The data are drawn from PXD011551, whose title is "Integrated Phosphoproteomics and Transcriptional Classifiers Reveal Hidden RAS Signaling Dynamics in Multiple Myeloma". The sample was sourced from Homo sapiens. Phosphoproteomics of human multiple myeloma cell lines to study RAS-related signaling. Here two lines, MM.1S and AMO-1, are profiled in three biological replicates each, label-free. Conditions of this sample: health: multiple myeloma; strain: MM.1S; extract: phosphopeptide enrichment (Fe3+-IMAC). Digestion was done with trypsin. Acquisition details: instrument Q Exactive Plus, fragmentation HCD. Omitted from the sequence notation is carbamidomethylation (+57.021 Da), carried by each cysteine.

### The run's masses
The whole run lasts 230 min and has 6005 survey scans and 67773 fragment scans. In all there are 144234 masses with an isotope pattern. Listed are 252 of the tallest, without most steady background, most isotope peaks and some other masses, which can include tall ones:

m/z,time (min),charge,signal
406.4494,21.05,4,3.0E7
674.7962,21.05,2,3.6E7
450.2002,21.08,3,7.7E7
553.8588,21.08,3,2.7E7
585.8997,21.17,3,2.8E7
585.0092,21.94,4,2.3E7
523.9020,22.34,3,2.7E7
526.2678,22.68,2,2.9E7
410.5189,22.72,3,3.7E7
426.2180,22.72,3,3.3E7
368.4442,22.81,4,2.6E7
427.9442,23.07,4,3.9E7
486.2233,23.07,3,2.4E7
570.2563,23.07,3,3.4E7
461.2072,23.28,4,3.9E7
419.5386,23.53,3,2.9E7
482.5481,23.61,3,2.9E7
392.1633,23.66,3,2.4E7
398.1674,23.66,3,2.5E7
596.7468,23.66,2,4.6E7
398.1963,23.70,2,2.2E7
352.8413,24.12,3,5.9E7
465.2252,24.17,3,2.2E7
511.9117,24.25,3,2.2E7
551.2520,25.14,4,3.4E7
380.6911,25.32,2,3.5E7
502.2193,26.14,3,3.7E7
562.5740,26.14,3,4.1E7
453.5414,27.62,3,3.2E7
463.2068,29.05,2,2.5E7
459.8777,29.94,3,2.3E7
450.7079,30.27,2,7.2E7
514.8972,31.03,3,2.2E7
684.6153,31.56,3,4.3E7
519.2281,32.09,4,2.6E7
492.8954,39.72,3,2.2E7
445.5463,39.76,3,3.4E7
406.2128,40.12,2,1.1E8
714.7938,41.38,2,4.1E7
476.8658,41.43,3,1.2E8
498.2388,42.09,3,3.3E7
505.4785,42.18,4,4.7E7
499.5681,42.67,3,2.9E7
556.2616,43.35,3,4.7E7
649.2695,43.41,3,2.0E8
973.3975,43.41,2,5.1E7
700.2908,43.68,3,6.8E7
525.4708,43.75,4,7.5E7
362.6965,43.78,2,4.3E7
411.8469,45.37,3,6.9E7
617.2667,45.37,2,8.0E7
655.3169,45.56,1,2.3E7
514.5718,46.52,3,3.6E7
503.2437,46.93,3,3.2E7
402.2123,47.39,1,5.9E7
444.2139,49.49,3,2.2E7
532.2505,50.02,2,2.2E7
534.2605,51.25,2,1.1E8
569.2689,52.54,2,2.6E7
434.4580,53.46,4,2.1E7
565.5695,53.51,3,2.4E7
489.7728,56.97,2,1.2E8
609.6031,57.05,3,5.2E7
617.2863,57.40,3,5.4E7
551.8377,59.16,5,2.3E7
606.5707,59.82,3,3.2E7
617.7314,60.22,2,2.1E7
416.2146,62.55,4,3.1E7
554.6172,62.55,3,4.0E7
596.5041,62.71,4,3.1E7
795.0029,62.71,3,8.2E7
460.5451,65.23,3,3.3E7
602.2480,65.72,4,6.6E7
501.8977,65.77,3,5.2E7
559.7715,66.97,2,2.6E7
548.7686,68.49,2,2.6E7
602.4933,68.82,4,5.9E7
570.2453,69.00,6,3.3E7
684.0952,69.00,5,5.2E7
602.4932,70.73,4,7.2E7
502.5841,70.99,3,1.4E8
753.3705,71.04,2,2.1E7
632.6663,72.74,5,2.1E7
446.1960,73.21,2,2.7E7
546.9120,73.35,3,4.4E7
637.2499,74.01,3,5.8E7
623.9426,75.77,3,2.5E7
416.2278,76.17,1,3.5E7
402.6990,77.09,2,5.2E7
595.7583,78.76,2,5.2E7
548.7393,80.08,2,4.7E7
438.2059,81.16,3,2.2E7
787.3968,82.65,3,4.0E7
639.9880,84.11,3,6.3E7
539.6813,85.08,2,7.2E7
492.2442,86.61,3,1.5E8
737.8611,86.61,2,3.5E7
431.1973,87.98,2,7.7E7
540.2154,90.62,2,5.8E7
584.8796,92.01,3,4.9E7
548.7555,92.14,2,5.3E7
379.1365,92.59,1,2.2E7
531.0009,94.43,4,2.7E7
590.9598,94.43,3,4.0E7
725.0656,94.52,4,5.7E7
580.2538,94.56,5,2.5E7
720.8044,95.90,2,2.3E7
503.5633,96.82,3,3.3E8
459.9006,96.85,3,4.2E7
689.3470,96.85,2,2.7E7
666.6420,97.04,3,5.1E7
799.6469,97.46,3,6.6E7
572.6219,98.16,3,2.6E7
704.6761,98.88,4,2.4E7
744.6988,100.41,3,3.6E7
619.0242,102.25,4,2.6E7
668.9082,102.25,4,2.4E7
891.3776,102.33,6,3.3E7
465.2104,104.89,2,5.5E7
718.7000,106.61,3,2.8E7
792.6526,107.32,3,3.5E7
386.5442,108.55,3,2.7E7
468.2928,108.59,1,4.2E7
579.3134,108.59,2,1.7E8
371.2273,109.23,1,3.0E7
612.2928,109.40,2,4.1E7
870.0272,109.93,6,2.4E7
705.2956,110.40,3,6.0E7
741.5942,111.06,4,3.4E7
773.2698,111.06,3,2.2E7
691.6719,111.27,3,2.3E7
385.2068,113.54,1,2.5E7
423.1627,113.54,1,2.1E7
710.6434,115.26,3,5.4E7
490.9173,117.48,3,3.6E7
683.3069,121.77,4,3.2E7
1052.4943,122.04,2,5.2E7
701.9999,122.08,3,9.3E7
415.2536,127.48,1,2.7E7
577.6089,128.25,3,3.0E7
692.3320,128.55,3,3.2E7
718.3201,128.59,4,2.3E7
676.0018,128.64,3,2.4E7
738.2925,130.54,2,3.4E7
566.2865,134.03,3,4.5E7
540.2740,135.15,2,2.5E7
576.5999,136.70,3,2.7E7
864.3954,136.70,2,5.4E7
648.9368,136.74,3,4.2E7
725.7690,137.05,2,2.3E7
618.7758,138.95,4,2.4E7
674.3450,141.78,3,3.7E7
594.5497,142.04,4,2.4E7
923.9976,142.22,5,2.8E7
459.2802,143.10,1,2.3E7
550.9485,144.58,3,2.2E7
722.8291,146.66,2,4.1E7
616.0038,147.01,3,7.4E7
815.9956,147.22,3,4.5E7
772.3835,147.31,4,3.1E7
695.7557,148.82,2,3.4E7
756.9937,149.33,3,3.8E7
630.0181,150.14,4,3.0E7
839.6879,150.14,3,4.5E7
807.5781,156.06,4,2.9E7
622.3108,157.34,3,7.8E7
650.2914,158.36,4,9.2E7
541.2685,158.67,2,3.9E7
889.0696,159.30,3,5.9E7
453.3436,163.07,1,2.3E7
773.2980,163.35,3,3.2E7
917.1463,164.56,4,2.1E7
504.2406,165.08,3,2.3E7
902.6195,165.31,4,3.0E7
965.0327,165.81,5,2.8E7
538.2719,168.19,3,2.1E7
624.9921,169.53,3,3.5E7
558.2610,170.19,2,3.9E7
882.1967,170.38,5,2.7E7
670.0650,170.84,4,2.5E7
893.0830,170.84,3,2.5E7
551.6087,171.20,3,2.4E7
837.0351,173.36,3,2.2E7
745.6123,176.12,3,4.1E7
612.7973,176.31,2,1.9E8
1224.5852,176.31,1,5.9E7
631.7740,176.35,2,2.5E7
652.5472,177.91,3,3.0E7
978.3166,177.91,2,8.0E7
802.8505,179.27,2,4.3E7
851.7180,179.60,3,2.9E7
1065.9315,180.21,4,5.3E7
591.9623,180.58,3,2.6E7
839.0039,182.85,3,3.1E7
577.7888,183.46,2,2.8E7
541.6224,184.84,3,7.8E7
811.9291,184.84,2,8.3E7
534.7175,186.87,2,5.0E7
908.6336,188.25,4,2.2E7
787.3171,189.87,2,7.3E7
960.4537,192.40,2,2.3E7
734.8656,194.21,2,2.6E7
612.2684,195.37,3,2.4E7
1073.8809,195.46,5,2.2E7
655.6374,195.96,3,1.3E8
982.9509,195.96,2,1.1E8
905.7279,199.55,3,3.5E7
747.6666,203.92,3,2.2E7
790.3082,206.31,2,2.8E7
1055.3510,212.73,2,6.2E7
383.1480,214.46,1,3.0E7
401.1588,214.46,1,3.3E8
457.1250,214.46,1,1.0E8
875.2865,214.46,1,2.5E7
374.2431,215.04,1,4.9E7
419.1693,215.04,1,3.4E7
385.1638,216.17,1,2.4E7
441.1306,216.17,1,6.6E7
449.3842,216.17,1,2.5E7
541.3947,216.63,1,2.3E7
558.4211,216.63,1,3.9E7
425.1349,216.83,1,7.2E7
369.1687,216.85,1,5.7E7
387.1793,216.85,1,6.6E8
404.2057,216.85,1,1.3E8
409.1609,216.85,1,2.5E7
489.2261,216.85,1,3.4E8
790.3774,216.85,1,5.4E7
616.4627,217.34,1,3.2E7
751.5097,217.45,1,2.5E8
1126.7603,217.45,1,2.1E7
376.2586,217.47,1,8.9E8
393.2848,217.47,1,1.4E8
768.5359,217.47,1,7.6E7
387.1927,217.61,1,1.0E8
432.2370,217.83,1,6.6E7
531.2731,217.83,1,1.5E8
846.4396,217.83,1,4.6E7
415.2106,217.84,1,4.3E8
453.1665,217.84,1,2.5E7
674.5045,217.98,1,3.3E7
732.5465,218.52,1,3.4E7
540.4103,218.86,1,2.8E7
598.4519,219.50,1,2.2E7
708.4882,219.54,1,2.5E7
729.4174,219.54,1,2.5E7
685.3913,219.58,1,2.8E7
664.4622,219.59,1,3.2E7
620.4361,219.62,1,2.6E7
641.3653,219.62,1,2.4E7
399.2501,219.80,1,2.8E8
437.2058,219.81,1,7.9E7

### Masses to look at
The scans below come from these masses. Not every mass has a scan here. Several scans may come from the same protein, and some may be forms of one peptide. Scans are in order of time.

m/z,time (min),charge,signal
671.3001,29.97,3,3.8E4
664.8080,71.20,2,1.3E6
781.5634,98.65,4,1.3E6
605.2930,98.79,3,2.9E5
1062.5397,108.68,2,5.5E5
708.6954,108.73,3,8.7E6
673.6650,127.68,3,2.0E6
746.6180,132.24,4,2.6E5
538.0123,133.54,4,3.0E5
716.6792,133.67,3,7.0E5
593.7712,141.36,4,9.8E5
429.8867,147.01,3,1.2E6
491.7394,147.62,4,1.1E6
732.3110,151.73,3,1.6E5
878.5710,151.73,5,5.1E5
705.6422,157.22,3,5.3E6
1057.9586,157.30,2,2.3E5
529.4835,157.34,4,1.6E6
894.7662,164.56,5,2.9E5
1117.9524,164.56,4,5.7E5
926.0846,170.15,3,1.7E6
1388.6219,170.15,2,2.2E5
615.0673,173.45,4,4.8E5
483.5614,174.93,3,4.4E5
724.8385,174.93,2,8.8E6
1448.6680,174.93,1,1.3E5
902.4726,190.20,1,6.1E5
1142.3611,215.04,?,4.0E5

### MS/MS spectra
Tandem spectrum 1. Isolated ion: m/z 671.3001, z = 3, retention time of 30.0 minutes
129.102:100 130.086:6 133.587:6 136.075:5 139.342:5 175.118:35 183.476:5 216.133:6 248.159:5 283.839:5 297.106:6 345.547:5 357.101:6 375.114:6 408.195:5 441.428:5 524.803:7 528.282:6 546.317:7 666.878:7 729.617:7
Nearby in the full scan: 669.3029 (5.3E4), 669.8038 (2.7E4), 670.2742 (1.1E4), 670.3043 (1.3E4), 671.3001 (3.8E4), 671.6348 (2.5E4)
Plausible peptides:
#1 KKLQEMVS(+79.97)SIQAS(+79.97)MDR at M+1, probability 15%
#2 KKLQEMVSS(+79.97)IQAS(+79.97)MDR at M+1, probability 15%
#3 KKLQEMVS(+79.97)S(+79.97)IQASMDR at M+1, probability 10%
Peak assignments (top candidate): 129.102 b2++ | 175.118 y1

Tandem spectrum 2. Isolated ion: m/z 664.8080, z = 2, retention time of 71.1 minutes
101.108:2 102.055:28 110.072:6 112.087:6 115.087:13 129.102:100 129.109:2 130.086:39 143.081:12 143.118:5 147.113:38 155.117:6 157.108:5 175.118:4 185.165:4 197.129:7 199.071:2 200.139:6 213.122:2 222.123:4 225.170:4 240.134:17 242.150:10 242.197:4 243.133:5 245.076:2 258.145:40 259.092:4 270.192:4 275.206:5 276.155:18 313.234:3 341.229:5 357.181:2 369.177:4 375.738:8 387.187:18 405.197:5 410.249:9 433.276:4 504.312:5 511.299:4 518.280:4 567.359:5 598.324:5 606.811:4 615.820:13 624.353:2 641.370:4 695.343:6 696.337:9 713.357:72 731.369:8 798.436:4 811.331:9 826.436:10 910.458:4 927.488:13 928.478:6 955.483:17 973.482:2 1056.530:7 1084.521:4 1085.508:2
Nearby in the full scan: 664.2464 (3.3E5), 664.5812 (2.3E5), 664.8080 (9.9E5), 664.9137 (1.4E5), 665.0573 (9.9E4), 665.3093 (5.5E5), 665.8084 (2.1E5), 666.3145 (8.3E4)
Plausible peptides:
#1 RLAS(+79.97)TSDIEEK, probability 70%
#2 RLASTS(+79.97)DIEEK, probability 15%
#3 RLAST(+79.97)SDIEEK, probability 10%
Peak assignments (top candidate): 101.108 imm K | 102.055 imm E | 112.087 imm R-NH3 | 129.102 y1-H2O | 130.086 y1-NH3 | 147.113 y1 | 242.197 a2 | 243.133 internal-IE | 258.145 y2-H2O | 259.092 internal-EE | 270.192 b2 | 276.155 y2 | 313.234 a3 | 341.229 b3 | 357.181 b7-H3PO4++ | 387.187 y3-H2O | 405.197 y3 | 410.249 b4-H3PO4 | 511.299 b5-H3PO4 | 518.280 y4 | 598.324 b6-H3PO4 | 615.820 precursor-H3PO4++ | 713.357 b7-H3PO4 | 811.331 b7 | 826.436 b8-H3PO4 | 955.483 b9-H3PO4 | 1084.521 b10-H3PO4

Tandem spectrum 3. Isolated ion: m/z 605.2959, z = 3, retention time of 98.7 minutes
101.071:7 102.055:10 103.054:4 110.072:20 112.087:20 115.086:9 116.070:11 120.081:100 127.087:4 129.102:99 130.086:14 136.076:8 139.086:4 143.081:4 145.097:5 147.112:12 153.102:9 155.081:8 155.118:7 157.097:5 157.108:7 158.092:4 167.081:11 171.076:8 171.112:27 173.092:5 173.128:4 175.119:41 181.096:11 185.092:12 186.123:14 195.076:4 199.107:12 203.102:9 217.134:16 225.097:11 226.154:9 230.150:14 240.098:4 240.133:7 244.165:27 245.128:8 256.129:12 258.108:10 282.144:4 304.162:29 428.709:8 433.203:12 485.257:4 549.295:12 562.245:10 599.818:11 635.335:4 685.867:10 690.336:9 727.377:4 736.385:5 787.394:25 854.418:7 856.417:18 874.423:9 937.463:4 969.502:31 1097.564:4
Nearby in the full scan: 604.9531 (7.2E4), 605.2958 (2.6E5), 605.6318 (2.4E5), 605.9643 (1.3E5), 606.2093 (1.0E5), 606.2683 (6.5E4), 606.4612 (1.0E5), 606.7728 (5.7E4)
Plausible peptides:
#1 FPTTATKIS(+79.97)PKEEER, probability 99%
Peak assignments: 102.055 imm E | 112.087 imm R-NH3 | 120.081 imm F | 145.097 internal-TA-CO | 155.081 internal-TA-H2O | 157.108 y1-H2O | 158.092 y1-NH3 | 171.112 internal-PT-CO | 173.092 internal-TA | 175.119 y1 | 181.096 internal-PT-H2O | 185.092 internal-TT-H2O | 199.107 internal-PT | 203.102 internal-TT | 217.134 a2 | 226.154 internal-PK | 230.150 internal-TK | 245.128 b2 | 304.162 y2 | 428.709 y7-H3PO4++ | 433.203 y3 | 485.257 y8-H3PO4++ | 549.295 y9-H3PO4++ | 562.245 y4 | 599.818 y10-H3PO4++ | 635.335 y11-H3PO4++ | 685.867 y12-H3PO4++ | 690.336 y5 | 736.385 y13-H3PO4++ | 787.394 y6 | 856.417 y7-H3PO4 | 969.502 y8-H3PO4

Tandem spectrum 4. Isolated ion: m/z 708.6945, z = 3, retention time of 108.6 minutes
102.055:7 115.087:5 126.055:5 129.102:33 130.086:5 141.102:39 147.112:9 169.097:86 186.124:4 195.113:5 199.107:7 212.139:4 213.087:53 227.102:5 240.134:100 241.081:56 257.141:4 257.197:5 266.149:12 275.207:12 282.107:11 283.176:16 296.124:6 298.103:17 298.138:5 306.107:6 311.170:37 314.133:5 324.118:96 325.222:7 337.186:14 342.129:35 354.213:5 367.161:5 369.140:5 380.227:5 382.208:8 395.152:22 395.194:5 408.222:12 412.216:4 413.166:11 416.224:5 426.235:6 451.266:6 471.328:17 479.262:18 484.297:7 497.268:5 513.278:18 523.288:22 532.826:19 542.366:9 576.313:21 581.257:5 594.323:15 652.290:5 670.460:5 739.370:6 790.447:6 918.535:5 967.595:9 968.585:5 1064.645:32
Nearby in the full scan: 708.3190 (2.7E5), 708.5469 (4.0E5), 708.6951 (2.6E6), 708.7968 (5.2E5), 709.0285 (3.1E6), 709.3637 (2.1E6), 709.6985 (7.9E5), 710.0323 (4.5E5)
Plausible peptides:
#1 (+42.01)-S(+79.97)ETAPAAPAAAPPAEKAPVKK, probability 75%
#2 (+42.01)-SET(+79.97)APAAPAAAPPAEKAPVKK, probability 20%
Peak assignments (top candidate): 102.055 imm E | 129.102 y1-H2O | 130.086 y1-NH3 | 147.112 y1 | 240.134 internal-APA | 241.081 b2-H3PO4 | 257.197 y2-H2O | 266.149 internal-APP | 275.207 y2 | 298.138 internal-PAE | 311.170 internal-APAA | 325.222 internal-PVK | 337.186 internal-PAAP | 342.129 b3-H3PO4 | 395.194 internal-PPAE | 408.222 internal-PAAPA | 413.166 b4-H3PO4 | 426.235 internal-PAEK | 471.328 y4 | 479.262 internal-PAAPAA | 484.297 y9++ | 497.268 internal-PAEKA | 523.288 internal-PPAEK | 532.826 y10++ | 542.366 y5 | 581.257 b6-H3PO4 | 594.323 internal-PPAEKA | 652.290 b7-H3PO4 | 670.460 y6 | 967.595 y9 | 1064.645 y10

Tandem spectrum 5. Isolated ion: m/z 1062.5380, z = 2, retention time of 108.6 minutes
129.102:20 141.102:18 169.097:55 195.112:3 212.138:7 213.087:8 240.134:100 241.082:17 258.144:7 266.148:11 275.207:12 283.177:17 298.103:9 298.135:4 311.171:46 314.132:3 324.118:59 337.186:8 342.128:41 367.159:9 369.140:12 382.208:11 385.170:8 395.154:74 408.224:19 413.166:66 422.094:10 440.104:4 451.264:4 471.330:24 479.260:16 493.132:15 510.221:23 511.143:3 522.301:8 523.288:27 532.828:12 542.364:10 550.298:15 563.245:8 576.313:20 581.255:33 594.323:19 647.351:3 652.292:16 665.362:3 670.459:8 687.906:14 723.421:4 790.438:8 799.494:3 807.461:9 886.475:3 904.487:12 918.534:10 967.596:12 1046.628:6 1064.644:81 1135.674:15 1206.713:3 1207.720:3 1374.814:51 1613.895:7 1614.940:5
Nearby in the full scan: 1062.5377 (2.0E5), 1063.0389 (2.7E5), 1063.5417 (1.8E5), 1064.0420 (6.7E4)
Plausible peptides:
#1 (+42.01)-S(+79.97)ETAPAAPAAAPPAEKAPVKK, probability 98%
Peak assignments: 129.102 y1-H2O | 141.102 internal-AP-CO | 169.097 internal-AP | 195.112 internal-PP | 240.134 internal-APA | 241.082 b2-H3PO4 | 258.144 internal-EK | 266.148 internal-APP | 275.207 y2 | 311.171 internal-APAA | 337.186 internal-PAAP | 342.128 b3-H3PO4 | 408.224 internal-PAAPA | 413.166 b4-H3PO4 | 422.094 b3-H2O | 440.104 b3 | 471.330 y4 | 479.260 internal-PAAPAA | 493.132 b4-H2O | 510.221 b5-H3PO4 | 511.143 b4 | 523.288 internal-PPAEK | 532.828 y10++ | 542.364 y5 | 581.255 b6-H3PO4 | 594.323 internal-PPAEKA | 652.292 b7-H3PO4 | 670.459 y6 | 687.906 y14++ | 723.421 y15++ | 799.494 y7 | 807.461 y17++ | 967.596 y9 | 1046.628 y10-H2O | 1064.644 y10 | 1135.674 y11 | 1206.713 y12 | 1207.720 y12 iso1 | 1374.814 y14

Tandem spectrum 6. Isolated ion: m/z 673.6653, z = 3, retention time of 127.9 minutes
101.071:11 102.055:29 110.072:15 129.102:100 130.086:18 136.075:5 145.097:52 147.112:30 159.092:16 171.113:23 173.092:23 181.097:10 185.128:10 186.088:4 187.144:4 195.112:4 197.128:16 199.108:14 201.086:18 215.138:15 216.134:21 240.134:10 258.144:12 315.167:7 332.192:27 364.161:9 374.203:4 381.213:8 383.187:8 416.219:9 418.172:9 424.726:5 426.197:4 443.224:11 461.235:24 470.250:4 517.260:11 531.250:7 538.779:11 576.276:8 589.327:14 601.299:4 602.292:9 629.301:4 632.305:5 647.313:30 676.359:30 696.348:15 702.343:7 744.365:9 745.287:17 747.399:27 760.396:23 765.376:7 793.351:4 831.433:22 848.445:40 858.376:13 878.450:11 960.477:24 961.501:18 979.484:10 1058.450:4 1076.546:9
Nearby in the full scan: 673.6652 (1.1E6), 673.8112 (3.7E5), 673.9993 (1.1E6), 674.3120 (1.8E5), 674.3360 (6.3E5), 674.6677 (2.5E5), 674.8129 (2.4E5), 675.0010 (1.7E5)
Plausible peptides:
#1 KTGS(+79.97)YGALAEITASKEGQK, probability 60%
#2 KT(+79.97)GSYGALAEITASKEGQK, probability 40%
Peak assignments (top candidate): 101.071 imm Q | 102.055 imm E | 129.102 y1-H2O | 130.086 y1-NH3 | 136.075 imm Y | 145.097 internal-TA-CO | 147.112 y1 | 173.092 internal-TA | 185.128 internal-AL | 186.088 internal-GQ | 187.144 internal-IT-CO | 197.128 internal-IT-H2O | 201.086 internal-AE | 215.138 internal-IT | 216.134 internal-SK | 258.144 y2-NH3 | 315.167 y3-NH3 | 332.192 y3 | 374.203 y7++ | 416.219 b9-H3PO4++ | 424.726 y8++ | 443.224 y4-H2O | 461.235 y4 | 576.276 b6-H3PO4 | 589.327 y5 | 647.313 b7-H3PO4 | 676.359 y6 | 745.287 b7 | 747.399 y7 | 760.396 b8-H3PO4 | 831.433 b9-H3PO4 | 848.445 y8 | 858.376 b8 | 960.477 b10-H3PO4 | 1058.450 b10

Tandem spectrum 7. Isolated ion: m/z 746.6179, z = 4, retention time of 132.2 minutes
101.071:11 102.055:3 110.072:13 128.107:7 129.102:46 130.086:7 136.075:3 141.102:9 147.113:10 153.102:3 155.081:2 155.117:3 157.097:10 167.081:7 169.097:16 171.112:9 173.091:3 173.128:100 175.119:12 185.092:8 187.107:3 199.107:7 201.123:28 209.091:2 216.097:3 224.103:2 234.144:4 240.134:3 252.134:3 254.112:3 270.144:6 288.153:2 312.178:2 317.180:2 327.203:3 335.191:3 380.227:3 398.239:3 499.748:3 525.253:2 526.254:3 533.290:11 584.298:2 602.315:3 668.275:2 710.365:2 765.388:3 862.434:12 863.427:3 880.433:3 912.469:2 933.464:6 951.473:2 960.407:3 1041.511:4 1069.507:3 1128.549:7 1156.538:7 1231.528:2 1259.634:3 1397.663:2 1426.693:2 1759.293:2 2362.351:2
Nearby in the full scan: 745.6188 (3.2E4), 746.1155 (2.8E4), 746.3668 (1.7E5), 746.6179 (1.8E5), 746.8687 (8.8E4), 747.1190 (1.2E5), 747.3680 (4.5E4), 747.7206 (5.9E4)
Plausible peptides:
#1 TVSPSTIRDGPSSAPATPTKAPYS(+79.97)PTTSK at M+1, probability 60%
#2 TVSPSTIRDGPSSAPAT(+79.97)PTKAPYSPTTSK at M+1, probability 15%
Peak assignments (top candidate): 129.102 y1-H2O | 130.086 y1-NH3 | 136.075 imm Y | 141.102 internal-AP-CO | 147.113 y1 | 155.081 internal-GP | 157.097 internal-SP-CO | 167.081 internal-SP-H2O | 169.097 internal-AP | 171.112 internal-TP-CO | 173.091 internal-AT | 173.128 a2 | 185.092 internal-SP | 187.107 internal-VS | 199.107 internal-TP | 201.123 b2 | 234.144 y2 | 240.134 internal-APA | 270.144 b3-H2O | 288.153 b3 | 317.180 y3-H2O | 327.203 internal-PTK | 335.191 y3 | 398.239 internal-PTKA | 533.290 y5 | 602.315 y6-H3PO4 | 862.434 y8-H3PO4 | 912.469 b19++ | 933.464 y9-H3PO4 | 960.407 y8

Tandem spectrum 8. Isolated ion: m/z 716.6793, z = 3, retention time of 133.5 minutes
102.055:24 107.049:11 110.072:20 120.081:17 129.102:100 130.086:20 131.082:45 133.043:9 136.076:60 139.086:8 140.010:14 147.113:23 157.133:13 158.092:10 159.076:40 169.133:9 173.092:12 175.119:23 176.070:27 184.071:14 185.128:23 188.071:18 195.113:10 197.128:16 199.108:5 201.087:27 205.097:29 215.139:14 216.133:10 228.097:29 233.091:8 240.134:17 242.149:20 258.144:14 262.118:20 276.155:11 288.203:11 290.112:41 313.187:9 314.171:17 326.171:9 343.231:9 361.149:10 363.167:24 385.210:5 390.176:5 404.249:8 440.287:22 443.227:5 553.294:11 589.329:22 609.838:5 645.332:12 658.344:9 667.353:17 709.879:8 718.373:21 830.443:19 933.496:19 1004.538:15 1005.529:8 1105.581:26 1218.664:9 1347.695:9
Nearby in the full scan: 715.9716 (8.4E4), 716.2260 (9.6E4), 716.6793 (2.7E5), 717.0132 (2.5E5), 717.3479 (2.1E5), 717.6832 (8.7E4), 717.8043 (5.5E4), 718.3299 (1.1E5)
Plausible peptides:
#1 TGS(+79.97)YGALAEITASKEGQKEK, probability 80%
#2 TGSY(+79.97)GALAEITASKEGQKEK, probability 20%
Peak assignments (top candidate): 102.055 imm E | 129.102 y1-H2O | 130.086 y1-NH3 | 131.082 a2 | 136.076 imm Y | 147.113 y1 | 159.076 b2 | 228.097 b3-H3PO4 | 242.149 internal-GAL | 258.144 y2-H2O | 276.155 y2 | 313.187 internal-GALA | 314.171 internal-LAE | 385.210 internal-ALAE | 404.249 y3 | 443.227 internal-KEGQ | 553.294 y10++ | 589.329 y5 | 609.838 y11++ | 709.879 y13++ | 718.373 y6 | 830.443 y16++ | 933.496 y8 | 1004.538 y9 | 1105.581 y10 | 1218.664 y11 | 1347.695 y12

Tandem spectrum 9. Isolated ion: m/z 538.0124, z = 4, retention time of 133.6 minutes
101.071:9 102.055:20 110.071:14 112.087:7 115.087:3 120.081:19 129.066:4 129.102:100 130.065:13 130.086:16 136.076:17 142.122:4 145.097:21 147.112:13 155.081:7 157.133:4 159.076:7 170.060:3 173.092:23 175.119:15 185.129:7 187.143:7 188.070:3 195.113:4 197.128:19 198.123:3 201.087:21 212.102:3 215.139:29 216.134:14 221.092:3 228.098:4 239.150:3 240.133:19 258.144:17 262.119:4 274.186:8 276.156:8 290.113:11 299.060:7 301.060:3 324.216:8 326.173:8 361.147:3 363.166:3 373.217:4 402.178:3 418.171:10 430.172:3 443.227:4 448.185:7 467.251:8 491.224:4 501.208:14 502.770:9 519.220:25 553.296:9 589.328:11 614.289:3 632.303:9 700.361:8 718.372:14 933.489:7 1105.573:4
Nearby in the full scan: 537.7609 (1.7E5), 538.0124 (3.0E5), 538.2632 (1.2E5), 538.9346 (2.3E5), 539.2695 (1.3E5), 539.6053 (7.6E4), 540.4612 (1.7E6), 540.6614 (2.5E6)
Plausible peptides:
#1 TGS(+79.97)YGALAEITASKEGQKEK at M+1, probability 95%
Peak assignments: 101.071 imm Q | 102.055 imm E | 129.102 y1-H2O | 130.086 y1-NH3 | 136.076 imm Y | 147.112 y1 | 159.076 b2 | 228.098 b3-H3PO4 | 240.133 y6+++ | 258.144 y2-H2O | 276.156 y2 | 443.227 internal-KEGQ | 448.185 b5-H3PO4 | 467.251 y8++ | 502.770 y9++ | 519.220 b6-H3PO4 | 553.296 y10++ | 589.328 y5 | 632.303 b7-H3PO4 | 700.361 y6-H2O | 718.372 y6 | 933.489 y8 | 1105.573 y10

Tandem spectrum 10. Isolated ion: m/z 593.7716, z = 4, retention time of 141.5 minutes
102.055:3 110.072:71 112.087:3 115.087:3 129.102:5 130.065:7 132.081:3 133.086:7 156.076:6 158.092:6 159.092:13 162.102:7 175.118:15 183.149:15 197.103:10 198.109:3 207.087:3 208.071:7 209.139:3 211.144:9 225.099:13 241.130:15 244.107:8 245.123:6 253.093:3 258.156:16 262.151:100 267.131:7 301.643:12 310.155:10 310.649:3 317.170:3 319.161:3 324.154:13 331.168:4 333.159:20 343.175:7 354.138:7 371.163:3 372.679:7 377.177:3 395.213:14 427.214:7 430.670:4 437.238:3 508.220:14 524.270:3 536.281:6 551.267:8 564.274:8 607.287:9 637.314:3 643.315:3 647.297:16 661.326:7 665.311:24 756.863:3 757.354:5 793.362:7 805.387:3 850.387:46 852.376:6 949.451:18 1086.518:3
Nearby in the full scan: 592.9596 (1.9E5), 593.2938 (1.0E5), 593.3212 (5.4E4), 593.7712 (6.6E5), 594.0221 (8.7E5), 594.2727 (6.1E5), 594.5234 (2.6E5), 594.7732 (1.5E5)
Plausible peptides:
#1 TRHS(+79.97)SNPPLESHVGWVMDSR, probability 60%
#2 TRHSS(+79.97)NPPLESHVGWVMDSR, probability 40%
Peak assignments (top candidate): 102.055 imm E | 110.072 imm H | 112.087 imm R-NH3 | 158.092 y1-NH3 | 159.092 imm W | 175.118 y1 | 183.149 internal-PL-CO | 197.103 internal-SH-CO | 198.109 b3++ | 207.087 internal-SH-H2O | 211.144 internal-PL | 225.099 internal-SH | 241.130 b2-NH3 | 244.107 internal-GW | 245.123 y2-NH3 | 258.156 b2 | 262.151 y2 | 333.159 b6-H3PO4++ | 343.175 internal-VGW | 354.138 internal-ESH | 377.177 y3 | 395.213 b3 | 427.214 internal-PLES | 430.670 b7++ | 437.238 internal-PPLE | 508.220 y4 | 524.270 internal-PPLES | 551.267 b5-H3PO4 | 564.274 internal-PLESH | 607.287 y5 | 661.326 internal-PPLESH | 665.311 b6-H3PO4 | 756.863 y13++ | 793.362 y6 | 805.387 y14++ | 850.387 y7 | 949.451 y8 | 1086.518 y9

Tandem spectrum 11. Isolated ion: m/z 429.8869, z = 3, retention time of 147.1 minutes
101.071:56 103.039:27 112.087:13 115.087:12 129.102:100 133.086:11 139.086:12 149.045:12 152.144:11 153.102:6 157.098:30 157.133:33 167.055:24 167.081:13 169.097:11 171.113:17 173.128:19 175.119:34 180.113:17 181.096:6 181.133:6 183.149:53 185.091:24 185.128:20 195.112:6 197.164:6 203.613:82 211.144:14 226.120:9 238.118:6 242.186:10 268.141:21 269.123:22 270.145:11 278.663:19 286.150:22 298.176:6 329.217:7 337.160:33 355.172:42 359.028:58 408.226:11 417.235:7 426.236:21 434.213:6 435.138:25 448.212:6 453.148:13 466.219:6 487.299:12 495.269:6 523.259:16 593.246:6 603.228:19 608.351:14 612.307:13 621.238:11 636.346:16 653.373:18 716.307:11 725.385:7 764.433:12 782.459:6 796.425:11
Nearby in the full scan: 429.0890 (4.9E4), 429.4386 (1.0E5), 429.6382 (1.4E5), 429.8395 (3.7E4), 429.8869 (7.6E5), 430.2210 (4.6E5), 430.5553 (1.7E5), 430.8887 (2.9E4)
Plausible peptides: no confident match

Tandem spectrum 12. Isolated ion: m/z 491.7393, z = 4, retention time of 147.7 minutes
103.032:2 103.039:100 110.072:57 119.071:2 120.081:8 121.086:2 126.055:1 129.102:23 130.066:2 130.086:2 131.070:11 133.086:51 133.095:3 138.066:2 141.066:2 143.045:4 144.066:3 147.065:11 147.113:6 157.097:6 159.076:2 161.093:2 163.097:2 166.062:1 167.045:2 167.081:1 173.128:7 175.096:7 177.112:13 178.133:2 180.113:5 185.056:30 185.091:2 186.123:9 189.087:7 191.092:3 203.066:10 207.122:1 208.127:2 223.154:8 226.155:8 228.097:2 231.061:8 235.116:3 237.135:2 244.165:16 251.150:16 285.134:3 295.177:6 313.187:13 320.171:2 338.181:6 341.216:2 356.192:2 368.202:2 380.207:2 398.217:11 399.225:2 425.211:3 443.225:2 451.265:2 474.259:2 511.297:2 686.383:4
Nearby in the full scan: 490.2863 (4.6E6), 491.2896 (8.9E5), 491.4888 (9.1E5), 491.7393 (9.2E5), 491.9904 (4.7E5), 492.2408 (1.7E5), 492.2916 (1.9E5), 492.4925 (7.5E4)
Plausible peptides: unknown

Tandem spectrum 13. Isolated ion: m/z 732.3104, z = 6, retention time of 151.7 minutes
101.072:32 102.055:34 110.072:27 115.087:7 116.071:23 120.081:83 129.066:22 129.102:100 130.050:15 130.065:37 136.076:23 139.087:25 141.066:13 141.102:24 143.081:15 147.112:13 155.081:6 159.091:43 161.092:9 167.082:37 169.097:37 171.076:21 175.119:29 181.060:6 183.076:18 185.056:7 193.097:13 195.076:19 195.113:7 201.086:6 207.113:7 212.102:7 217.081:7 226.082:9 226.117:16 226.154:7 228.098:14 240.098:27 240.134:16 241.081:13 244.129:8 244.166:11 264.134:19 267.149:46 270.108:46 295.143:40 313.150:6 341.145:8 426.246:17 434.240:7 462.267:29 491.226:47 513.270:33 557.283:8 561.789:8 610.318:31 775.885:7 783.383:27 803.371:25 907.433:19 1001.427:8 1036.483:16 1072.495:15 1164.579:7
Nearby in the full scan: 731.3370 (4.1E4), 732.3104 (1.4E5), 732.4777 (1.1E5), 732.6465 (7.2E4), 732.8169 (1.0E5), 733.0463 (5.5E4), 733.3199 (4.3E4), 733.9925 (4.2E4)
Plausible peptides:
#1 S(+79.97)TGVSFWTQDSDENEQEQQSDTEEGSNKKETQTDSISR at M+1, probability 25%
#2 STGVS(+79.97)FWTQDSDENEQEQQSDTEEGSNKKETQTDSISR at M+1, probability 10%
#3 ST(+79.97)GVSFWTQDSDENEQEQQSDTEEGSNKKETQTDSISR at M+1, probability 10%
#4 STGVSFWTQDS(+79.97)DENEQEQQSDTEEGSNKKETQTDSISR at M+1, probability 5%
Peak assignments (top candidate): 101.072 imm Q | 102.055 imm E | 120.081 imm F | 159.091 imm W | 171.076 b2-H3PO4 | 175.119 y1 | 228.098 b3-H3PO4 | 462.267 y4 | 775.885 y14++ | 907.433 y8 | 1036.483 y9 | 1164.579 y10

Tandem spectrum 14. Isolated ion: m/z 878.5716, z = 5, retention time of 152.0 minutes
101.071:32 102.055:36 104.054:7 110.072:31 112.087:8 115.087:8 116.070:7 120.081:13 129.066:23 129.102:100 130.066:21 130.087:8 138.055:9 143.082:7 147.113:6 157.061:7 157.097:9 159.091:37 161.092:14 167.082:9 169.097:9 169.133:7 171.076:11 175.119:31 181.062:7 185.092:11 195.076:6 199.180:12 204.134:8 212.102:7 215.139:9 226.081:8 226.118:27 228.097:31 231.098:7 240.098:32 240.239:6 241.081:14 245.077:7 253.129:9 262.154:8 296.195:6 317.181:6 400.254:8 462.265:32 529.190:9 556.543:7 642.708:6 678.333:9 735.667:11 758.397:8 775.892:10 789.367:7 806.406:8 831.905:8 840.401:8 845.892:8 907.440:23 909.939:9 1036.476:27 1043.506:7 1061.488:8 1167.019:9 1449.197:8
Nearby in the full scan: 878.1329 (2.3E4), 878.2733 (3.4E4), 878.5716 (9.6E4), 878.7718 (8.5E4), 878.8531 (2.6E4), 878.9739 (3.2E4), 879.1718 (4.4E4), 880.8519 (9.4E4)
Plausible peptides:
#1 S(+79.97)TGVSFWTQDSDENEQEQQSDTEEGSNKKETQTDSISR at M+1, probability 25%
#2 ST(+79.97)GVSFWTQDSDENEQEQQSDTEEGSNKKETQTDSISR at M+1, probability 15%
#3 STGVS(+79.97)FWTQDSDENEQEQQSDTEEGSNKKETQTDSISR at M+1, probability 15%
#4 STGVSFWTQDSDENEQEQQS(+79.97)DTEEGSNKKETQTDSISR at M+1, probability 10%
Peak assignments (top candidate): 101.071 imm Q | 102.055 imm E | 112.087 imm R-NH3 | 120.081 imm F | 159.091 imm W | 171.076 b2-H3PO4 | 175.119 y1 | 228.097 b3-H3PO4 | 262.154 y2 | 462.265 y4 | 678.333 y6 | 775.892 y14++ | 789.367 y7-NH3 | 806.406 y7 | 831.905 y15-NH3++ | 840.401 y15++ | 907.440 y8 | 1036.476 y9

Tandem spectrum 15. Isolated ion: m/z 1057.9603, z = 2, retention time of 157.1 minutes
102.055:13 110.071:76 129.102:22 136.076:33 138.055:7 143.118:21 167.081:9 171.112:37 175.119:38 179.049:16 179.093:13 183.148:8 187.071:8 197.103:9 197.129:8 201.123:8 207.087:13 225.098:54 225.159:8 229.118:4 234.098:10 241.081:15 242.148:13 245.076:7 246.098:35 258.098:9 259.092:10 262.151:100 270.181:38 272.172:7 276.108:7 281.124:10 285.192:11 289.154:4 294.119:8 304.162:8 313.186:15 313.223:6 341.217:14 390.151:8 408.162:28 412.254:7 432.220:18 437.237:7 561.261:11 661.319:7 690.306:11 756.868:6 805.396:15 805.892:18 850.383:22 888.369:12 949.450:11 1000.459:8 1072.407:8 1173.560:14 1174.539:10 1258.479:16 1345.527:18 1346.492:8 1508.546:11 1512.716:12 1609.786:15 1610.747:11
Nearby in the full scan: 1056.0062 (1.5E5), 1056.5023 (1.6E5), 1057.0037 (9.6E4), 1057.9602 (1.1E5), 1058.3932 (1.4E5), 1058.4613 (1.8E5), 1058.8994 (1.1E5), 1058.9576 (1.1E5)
Plausible peptides:
#1 HSS(+79.97)NPPLESHVGWVMDSR, probability 95%
#2 HS(+79.97)SNPPLESHVGWVMDSR, probability 5%
Peak assignments (top candidate): 102.055 imm E | 110.071 imm H | 175.119 y1 | 197.103 a2 | 207.087 b2-H2O | 225.098 b2 | 262.151 y2 | 294.119 b3-H3PO4 | 408.162 b4-H3PO4 | 437.237 internal-PPLE | 756.868 y13++ | 805.396 y14++ | 805.892 y14++ iso1 | 850.383 y7 | 949.450 y8 | 1173.560 y10 | 1512.716 y13 | 1609.786 y14

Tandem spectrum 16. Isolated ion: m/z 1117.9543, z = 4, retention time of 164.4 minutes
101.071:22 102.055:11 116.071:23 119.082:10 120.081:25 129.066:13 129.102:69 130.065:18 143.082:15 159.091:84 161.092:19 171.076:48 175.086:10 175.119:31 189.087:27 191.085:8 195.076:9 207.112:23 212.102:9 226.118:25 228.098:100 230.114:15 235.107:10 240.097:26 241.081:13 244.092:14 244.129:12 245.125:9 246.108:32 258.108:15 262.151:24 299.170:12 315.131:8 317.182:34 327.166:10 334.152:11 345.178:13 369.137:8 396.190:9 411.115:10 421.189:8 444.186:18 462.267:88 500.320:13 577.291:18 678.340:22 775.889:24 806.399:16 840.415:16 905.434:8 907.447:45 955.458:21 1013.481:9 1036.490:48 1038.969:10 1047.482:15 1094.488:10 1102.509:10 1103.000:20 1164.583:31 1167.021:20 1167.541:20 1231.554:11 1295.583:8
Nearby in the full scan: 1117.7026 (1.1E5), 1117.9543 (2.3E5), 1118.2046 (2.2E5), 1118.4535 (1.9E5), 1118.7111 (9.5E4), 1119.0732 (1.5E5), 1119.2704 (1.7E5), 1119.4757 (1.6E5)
Plausible peptides:
#1 STGVSFWTQDS(+79.97)DENEQEQQS(+79.97)DTEEGSNKKETQTDSISR at M+1, probability 30%
#2 STGVSFWT(+79.97)QDSDENEQEQQS(+79.97)DTEEGSNKKETQTDSISR at M+1, probability 30%
#3 STGVS(+79.97)FWTQDSDENEQEQQS(+79.97)DTEEGSNKKETQTDSISR at M+1, probability 15%
Peak assignments (top candidate): 101.071 imm Q | 102.055 imm E | 120.081 imm F | 159.091 imm W | 161.092 a2 | 171.076 b2-H2O | 175.119 y1 | 189.087 b2 | 207.112 internal-SF-CO | 212.102 internal-TQ-H2O | 226.118 internal-GVS-H2O | 228.098 b3-H2O | 230.114 internal-TQ | 235.107 internal-SF | 240.097 internal-EQ-H2O | 244.092 internal-QD | 244.129 internal-GVS | 245.125 y2-NH3 | 246.108 b3 | 258.108 internal-EQ | 262.151 y2 | 317.182 a4 | 327.166 b4-H2O | 334.152 internal-FW | 345.178 b4 | 421.189 internal-SFW | 462.267 y4 | 577.291 y5 | 678.340 y6 | 775.889 y14++ | 806.399 y7 | 840.415 y15++ | 907.447 y8 | 955.458 y17++ | 1036.490 y9 | 1047.482 y19-H3PO4++ | 1164.583 y10

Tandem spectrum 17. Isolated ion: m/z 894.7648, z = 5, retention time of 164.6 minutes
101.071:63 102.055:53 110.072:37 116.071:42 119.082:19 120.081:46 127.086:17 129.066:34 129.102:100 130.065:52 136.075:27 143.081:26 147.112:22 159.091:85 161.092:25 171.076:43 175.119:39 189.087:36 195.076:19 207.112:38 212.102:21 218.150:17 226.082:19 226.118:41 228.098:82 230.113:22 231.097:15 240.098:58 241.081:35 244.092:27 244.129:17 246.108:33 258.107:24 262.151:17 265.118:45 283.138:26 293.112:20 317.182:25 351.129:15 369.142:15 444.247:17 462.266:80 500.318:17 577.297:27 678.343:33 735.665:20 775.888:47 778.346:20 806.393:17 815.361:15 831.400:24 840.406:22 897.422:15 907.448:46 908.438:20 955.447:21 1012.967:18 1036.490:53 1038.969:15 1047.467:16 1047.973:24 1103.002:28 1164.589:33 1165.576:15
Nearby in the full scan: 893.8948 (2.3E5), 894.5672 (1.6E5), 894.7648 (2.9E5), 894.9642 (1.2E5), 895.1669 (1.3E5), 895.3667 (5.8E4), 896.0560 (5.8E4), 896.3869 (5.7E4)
Plausible peptides:
#1 STGVSFWTQDS(+79.97)DENEQEQQS(+79.97)DTEEGSNKKETQTDSISR at M+2, probability 20%
#2 STGVSFWT(+79.97)QDSDENEQEQQS(+79.97)DTEEGSNKKETQTDSISR at M+2, probability 20%
#3 STGVS(+79.97)FWTQDSDENEQEQQS(+79.97)DTEEGSNKKETQTDSISR at M+2, probability 15%
#4 STGVSFWT(+79.97)QDS(+79.97)DENEQEQQSDTEEGSNKKETQTDSISR at M+2, probability 10%
Peak assignments (top candidate): 101.071 imm Q | 102.055 imm E | 120.081 imm F | 159.091 imm W | 161.092 a2 | 171.076 b2-H2O | 175.119 y1 | 189.087 b2 | 212.102 internal-TQ-H2O | 226.118 internal-GVS-H2O | 228.098 b3-H2O | 230.113 internal-TQ | 231.097 internal-TE | 240.098 internal-EQ-H2O | 244.092 internal-QD | 244.129 internal-GVS | 246.108 b3 | 258.107 internal-EQ | 262.151 y2 | 462.266 y4 | 577.297 y5 | 678.343 y6 | 775.888 y14++ | 806.393 y7 | 831.400 y15-H2O++ | 840.406 y15++ | 907.448 y8 | 955.447 y17++ | 1012.967 y18++ | 1036.490 y9 | 1047.467 y19-H3PO4++ | 1047.973 y19-H3PO4++ iso1 | 1164.589 y10

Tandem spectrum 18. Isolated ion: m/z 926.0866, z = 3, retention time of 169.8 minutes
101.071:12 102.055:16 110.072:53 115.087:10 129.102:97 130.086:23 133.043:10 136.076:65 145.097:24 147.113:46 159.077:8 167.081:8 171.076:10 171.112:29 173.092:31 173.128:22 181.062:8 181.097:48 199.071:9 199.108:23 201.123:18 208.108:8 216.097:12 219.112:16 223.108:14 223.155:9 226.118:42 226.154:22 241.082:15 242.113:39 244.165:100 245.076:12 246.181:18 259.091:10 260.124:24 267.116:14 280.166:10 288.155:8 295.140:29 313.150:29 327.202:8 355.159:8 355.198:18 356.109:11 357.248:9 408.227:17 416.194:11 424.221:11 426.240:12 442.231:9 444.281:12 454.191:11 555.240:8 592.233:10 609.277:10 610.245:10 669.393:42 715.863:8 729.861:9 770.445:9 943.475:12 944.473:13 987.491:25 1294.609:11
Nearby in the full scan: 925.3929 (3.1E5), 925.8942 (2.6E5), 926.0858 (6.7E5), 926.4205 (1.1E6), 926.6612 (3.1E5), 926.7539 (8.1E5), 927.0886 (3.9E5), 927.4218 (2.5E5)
Plausible peptides:
#1 TASISSS(+79.97)PSEGTPTVGSYGCTPQSLPK, probability 35%
#2 TASISSSPSEGT(+79.97)PTVGSYGCTPQSLPK, probability 25%
#3 TASISSSPSEGTPT(+79.97)VGSYGCTPQSLPK, probability 10%
#4 TASISS(+79.97)SPSEGTPTVGSYGCTPQSLPK, probability 5%
Peak assignments (top candidate): 101.071 imm Q | 102.055 imm E | 129.102 y1-H2O | 130.086 y1-NH3 | 133.043 imm C(cam) | 136.076 imm Y | 145.097 a2 | 147.113 y1 | 173.092 b2 | 226.154 y2-H2O | 242.113 b3-H2O | 244.165 y2 | 260.124 b3 | 288.155 internal-SIS | 295.140 internal-PQS-H2O | 313.150 internal-PQS | 355.198 b4-H2O | 357.248 y3 | 442.231 b5-H2O | 444.281 y4 | 669.393 y6 | 770.445 y7 | 987.491 y9 | 1294.609 y12

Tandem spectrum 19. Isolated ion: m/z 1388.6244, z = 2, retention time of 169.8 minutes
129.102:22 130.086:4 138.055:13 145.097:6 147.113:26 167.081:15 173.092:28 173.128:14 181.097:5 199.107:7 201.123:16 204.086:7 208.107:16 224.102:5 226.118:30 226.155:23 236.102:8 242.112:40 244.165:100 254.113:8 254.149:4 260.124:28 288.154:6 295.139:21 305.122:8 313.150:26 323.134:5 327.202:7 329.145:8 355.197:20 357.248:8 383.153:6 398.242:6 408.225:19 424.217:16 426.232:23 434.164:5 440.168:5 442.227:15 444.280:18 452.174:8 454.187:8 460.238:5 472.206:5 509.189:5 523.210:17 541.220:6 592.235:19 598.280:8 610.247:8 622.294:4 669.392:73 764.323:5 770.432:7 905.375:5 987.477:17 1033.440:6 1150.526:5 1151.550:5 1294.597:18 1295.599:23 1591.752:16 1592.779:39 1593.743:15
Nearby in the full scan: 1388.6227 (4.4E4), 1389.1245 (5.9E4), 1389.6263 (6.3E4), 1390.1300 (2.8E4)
Plausible peptides:
#1 TASISSSPSEGT(+79.97)PTVGSYGCTPQSLPK, probability 40%
#2 TASISSS(+79.97)PSEGTPTVGSYGCTPQSLPK, probability 30%
#3 TASISSSPS(+79.97)EGTPTVGSYGCTPQSLPK, probability 10%
Peak assignments (top candidate): 129.102 y1-H2O | 130.086 y1-NH3 | 145.097 a2 | 147.113 y1 | 173.092 b2 | 173.128 internal-SI-CO | 181.097 internal-PT-H2O | 199.107 internal-PT | 201.123 internal-SI | 226.118 internal-PQ | 226.155 y2-H2O | 242.112 b3-H2O | 244.165 y2 | 260.124 b3 | 288.154 internal-SIS | 295.139 internal-PQS-H2O | 313.150 internal-PQS | 355.197 b4-H2O | 357.248 y3 | 426.232 internal-PQSL | 442.227 b5-H2O | 444.280 y4 | 460.238 b5 | 669.392 y6 | 770.432 y7 | 987.477 y9 | 1294.597 y12 | 1295.599 y12 iso1 | 1591.752 y15

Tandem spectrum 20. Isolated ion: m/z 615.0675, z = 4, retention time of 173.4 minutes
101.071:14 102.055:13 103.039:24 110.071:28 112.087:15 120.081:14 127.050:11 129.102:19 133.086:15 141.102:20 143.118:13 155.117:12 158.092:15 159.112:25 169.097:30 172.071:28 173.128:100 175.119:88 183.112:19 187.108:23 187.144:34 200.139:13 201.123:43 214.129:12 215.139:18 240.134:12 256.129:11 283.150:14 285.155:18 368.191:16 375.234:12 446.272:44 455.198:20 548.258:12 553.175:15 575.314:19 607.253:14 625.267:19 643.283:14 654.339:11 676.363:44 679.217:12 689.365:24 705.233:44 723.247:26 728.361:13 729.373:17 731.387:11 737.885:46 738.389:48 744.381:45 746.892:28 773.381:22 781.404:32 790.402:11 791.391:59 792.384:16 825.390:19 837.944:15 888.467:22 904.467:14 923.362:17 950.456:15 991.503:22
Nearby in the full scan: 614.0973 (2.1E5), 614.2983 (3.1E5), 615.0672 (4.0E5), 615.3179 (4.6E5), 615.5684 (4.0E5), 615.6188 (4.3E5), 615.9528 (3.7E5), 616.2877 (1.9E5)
Plausible peptides:
#1 VSIGNITLSPAISRHS(+79.97)PVQMNR, probability 65%
#2 VSIGNITLS(+79.97)PAISRHSPVQMNR, probability 15%
#3 VSIGNITLSPAIS(+79.97)RHSPVQMNR, probability 10%
Peak assignments (top candidate): 101.071 imm Q | 110.071 imm H | 112.087 imm R-NH3 | 158.092 y1-NH3 | 159.112 a2 | 169.097 b2-H2O | 175.119 y1 | 187.108 b2 | 256.129 internal-SPA | 285.155 internal-IGN | 548.258 y4 | 689.365 y12-H3PO4++ | 737.885 y13-H3PO4++ | 738.389 y13-H3PO4++ iso1 | 744.381 y6 | 781.404 y14-H3PO4++ | 837.944 y15-H3PO4++ | 888.467 y16-H3PO4++ | 950.456 y8-H3PO4

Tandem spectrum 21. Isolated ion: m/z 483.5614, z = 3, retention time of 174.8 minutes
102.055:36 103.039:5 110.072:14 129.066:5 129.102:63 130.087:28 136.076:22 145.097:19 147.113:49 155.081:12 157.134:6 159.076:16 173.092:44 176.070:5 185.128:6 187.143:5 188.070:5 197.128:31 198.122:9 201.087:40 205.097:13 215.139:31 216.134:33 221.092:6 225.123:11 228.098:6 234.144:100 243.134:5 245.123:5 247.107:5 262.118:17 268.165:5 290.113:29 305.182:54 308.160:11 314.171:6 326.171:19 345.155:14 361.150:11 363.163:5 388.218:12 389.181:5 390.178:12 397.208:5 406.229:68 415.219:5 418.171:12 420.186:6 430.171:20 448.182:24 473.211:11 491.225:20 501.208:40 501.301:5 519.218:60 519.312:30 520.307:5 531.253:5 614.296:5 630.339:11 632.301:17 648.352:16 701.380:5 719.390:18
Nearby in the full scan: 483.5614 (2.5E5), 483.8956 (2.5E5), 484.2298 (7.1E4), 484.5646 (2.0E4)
Plausible peptides:
#1 TGS(+79.97)YGALAEITASK, probability 95%
Peak assignments: 102.055 imm E | 129.066 internal-GA | 129.102 y1-H2O | 130.087 y1-NH3 | 136.076 imm Y | 145.097 internal-TA-CO | 147.113 y1 | 155.081 internal-TA-H2O | 157.134 internal-AL-CO | 159.076 b2 | 173.092 internal-TA | 185.128 internal-AL | 187.143 internal-IT-CO | 197.128 internal-IT-H2O | 201.087 internal-AE | 215.139 internal-IT | 216.134 y2-H2O | 221.092 internal-YG | 225.123 internal-EI-H2O | 228.098 b3-H3PO4 | 234.144 y2 | 243.134 internal-EI | 305.182 y3 | 314.171 internal-LAE | 388.218 y4-H2O | 406.229 y4 | 415.219 internal-AEIT | 448.182 b5-H3PO4 | 501.301 y5-H2O | 519.218 b6-H3PO4 | 519.312 y5 | 630.339 y6-H2O | 632.301 b7-H3PO4 | 648.352 y6 | 701.380 y7-H2O | 719.390 y7

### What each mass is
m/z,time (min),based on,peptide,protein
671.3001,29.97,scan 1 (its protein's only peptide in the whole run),KKLQEMVS(+79.97)SIQAS(+79.97)MDR at M+1 (only a guess),"VCPIP1, if the peptide is right (rests on one peptide)"
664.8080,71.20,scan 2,RLAS(+79.97)TSDIEEK (site uncertain),PPP1R12A
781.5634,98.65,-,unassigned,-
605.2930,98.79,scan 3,FPTTATKIS(+79.97)PKEEER,PPP1R12A
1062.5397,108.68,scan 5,(+42.01)-S(+79.97)ETAPAAPAAAPPAEKAPVKK,H1-2
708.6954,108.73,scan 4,(+42.01)-S(+79.97)ETAPAAPAAAPPAEKAPVKK (site uncertain),H1-2
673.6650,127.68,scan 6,KTGS(+79.97)YGALAEITASKEGQK (site uncertain),PPP1R12A
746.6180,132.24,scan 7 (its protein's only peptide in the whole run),TVSPSTIRDGPSSAPATPTKAPYS(+79.97)PTTSK at M+1 (uncertain),"VCPIP1, if the peptide is right (rests on one peptide)"
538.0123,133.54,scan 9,TGS(+79.97)YGALAEITASKEGQKEK at M+1,PPP1R12A
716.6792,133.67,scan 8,TGS(+79.97)YGALAEITASKEGQKEK (site uncertain),PPP1R12A
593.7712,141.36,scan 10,TRHS(+79.97)SNPPLESHVGWVMDSR (site uncertain),LARP1
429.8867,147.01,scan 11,unassigned,-
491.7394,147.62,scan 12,unassigned,-
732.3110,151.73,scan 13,S(+79.97)TGVSFWTQDSDENEQEQQSDTEEGSNKKETQTDSISR at M+1 (only a guess),"PPP1R12A, if the peptide is right"
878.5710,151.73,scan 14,S(+79.97)TGVSFWTQDSDENEQEQQSDTEEGSNKKETQTDSISR at M+1 (only a guess),"PPP1R12A, if the peptide is right"
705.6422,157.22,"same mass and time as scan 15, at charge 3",HSS(+79.97)NPPLESHVGWVMDSR (site uncertain),LARP1
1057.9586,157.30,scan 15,HSS(+79.97)NPPLESHVGWVMDSR (site uncertain),LARP1
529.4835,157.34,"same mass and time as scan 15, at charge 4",HSS(+79.97)NPPLESHVGWVMDSR (site uncertain),LARP1
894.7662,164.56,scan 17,STGVSFWTQDS(+79.97)DENEQEQQS(+79.97)DTEEGSNKKETQTDSISR at M+2 (only a guess),"PPP1R12A, if the peptide is right"
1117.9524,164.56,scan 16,STGVSFWTQDS(+79.97)DENEQEQQS(+79.97)DTEEGSNKKETQTDSISR at M+1 (only a guess),"PPP1R12A, if the peptide is right"
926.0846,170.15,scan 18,TASISSS(+79.97)PSEGTPTVGSYGCTPQSLPK (only a guess),"LARP1, if the peptide is right"
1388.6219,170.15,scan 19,TASISSSPSEGT(+79.97)PTVGSYGCTPQSLPK (only a guess),"LARP1, if the peptide is right"
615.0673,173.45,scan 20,VSIGNITLSPAISRHS(+79.97)PVQMNR (site uncertain),FCHO2
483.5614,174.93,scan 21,TGS(+79.97)YGALAEITASK,PPP1R12A
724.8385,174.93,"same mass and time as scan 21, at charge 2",TGS(+79.97)YGALAEITASK,PPP1R12A
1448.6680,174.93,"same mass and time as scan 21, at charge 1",TGS(+79.97)YGALAEITASK,PPP1R12A
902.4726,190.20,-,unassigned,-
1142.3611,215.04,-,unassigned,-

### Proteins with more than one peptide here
- Scans 2, 3, 6, 8, 9 and 21: 5 peptides of Protein phosphatase 1 regulatory subunit 12A (PPP1R12A, O14974). These scans cover residues 414-428, 442-462 and 504-514 of its 1030 residues. Scans 13, 14, 16 and 17 may belong here too.
- Scans 10 and 15: 2 peptides of La-related protein 1 (LARP1, Q6PKG0). These scans cover residues 820-839 of its 1096 residues. Scans 18 and 19 may belong here too.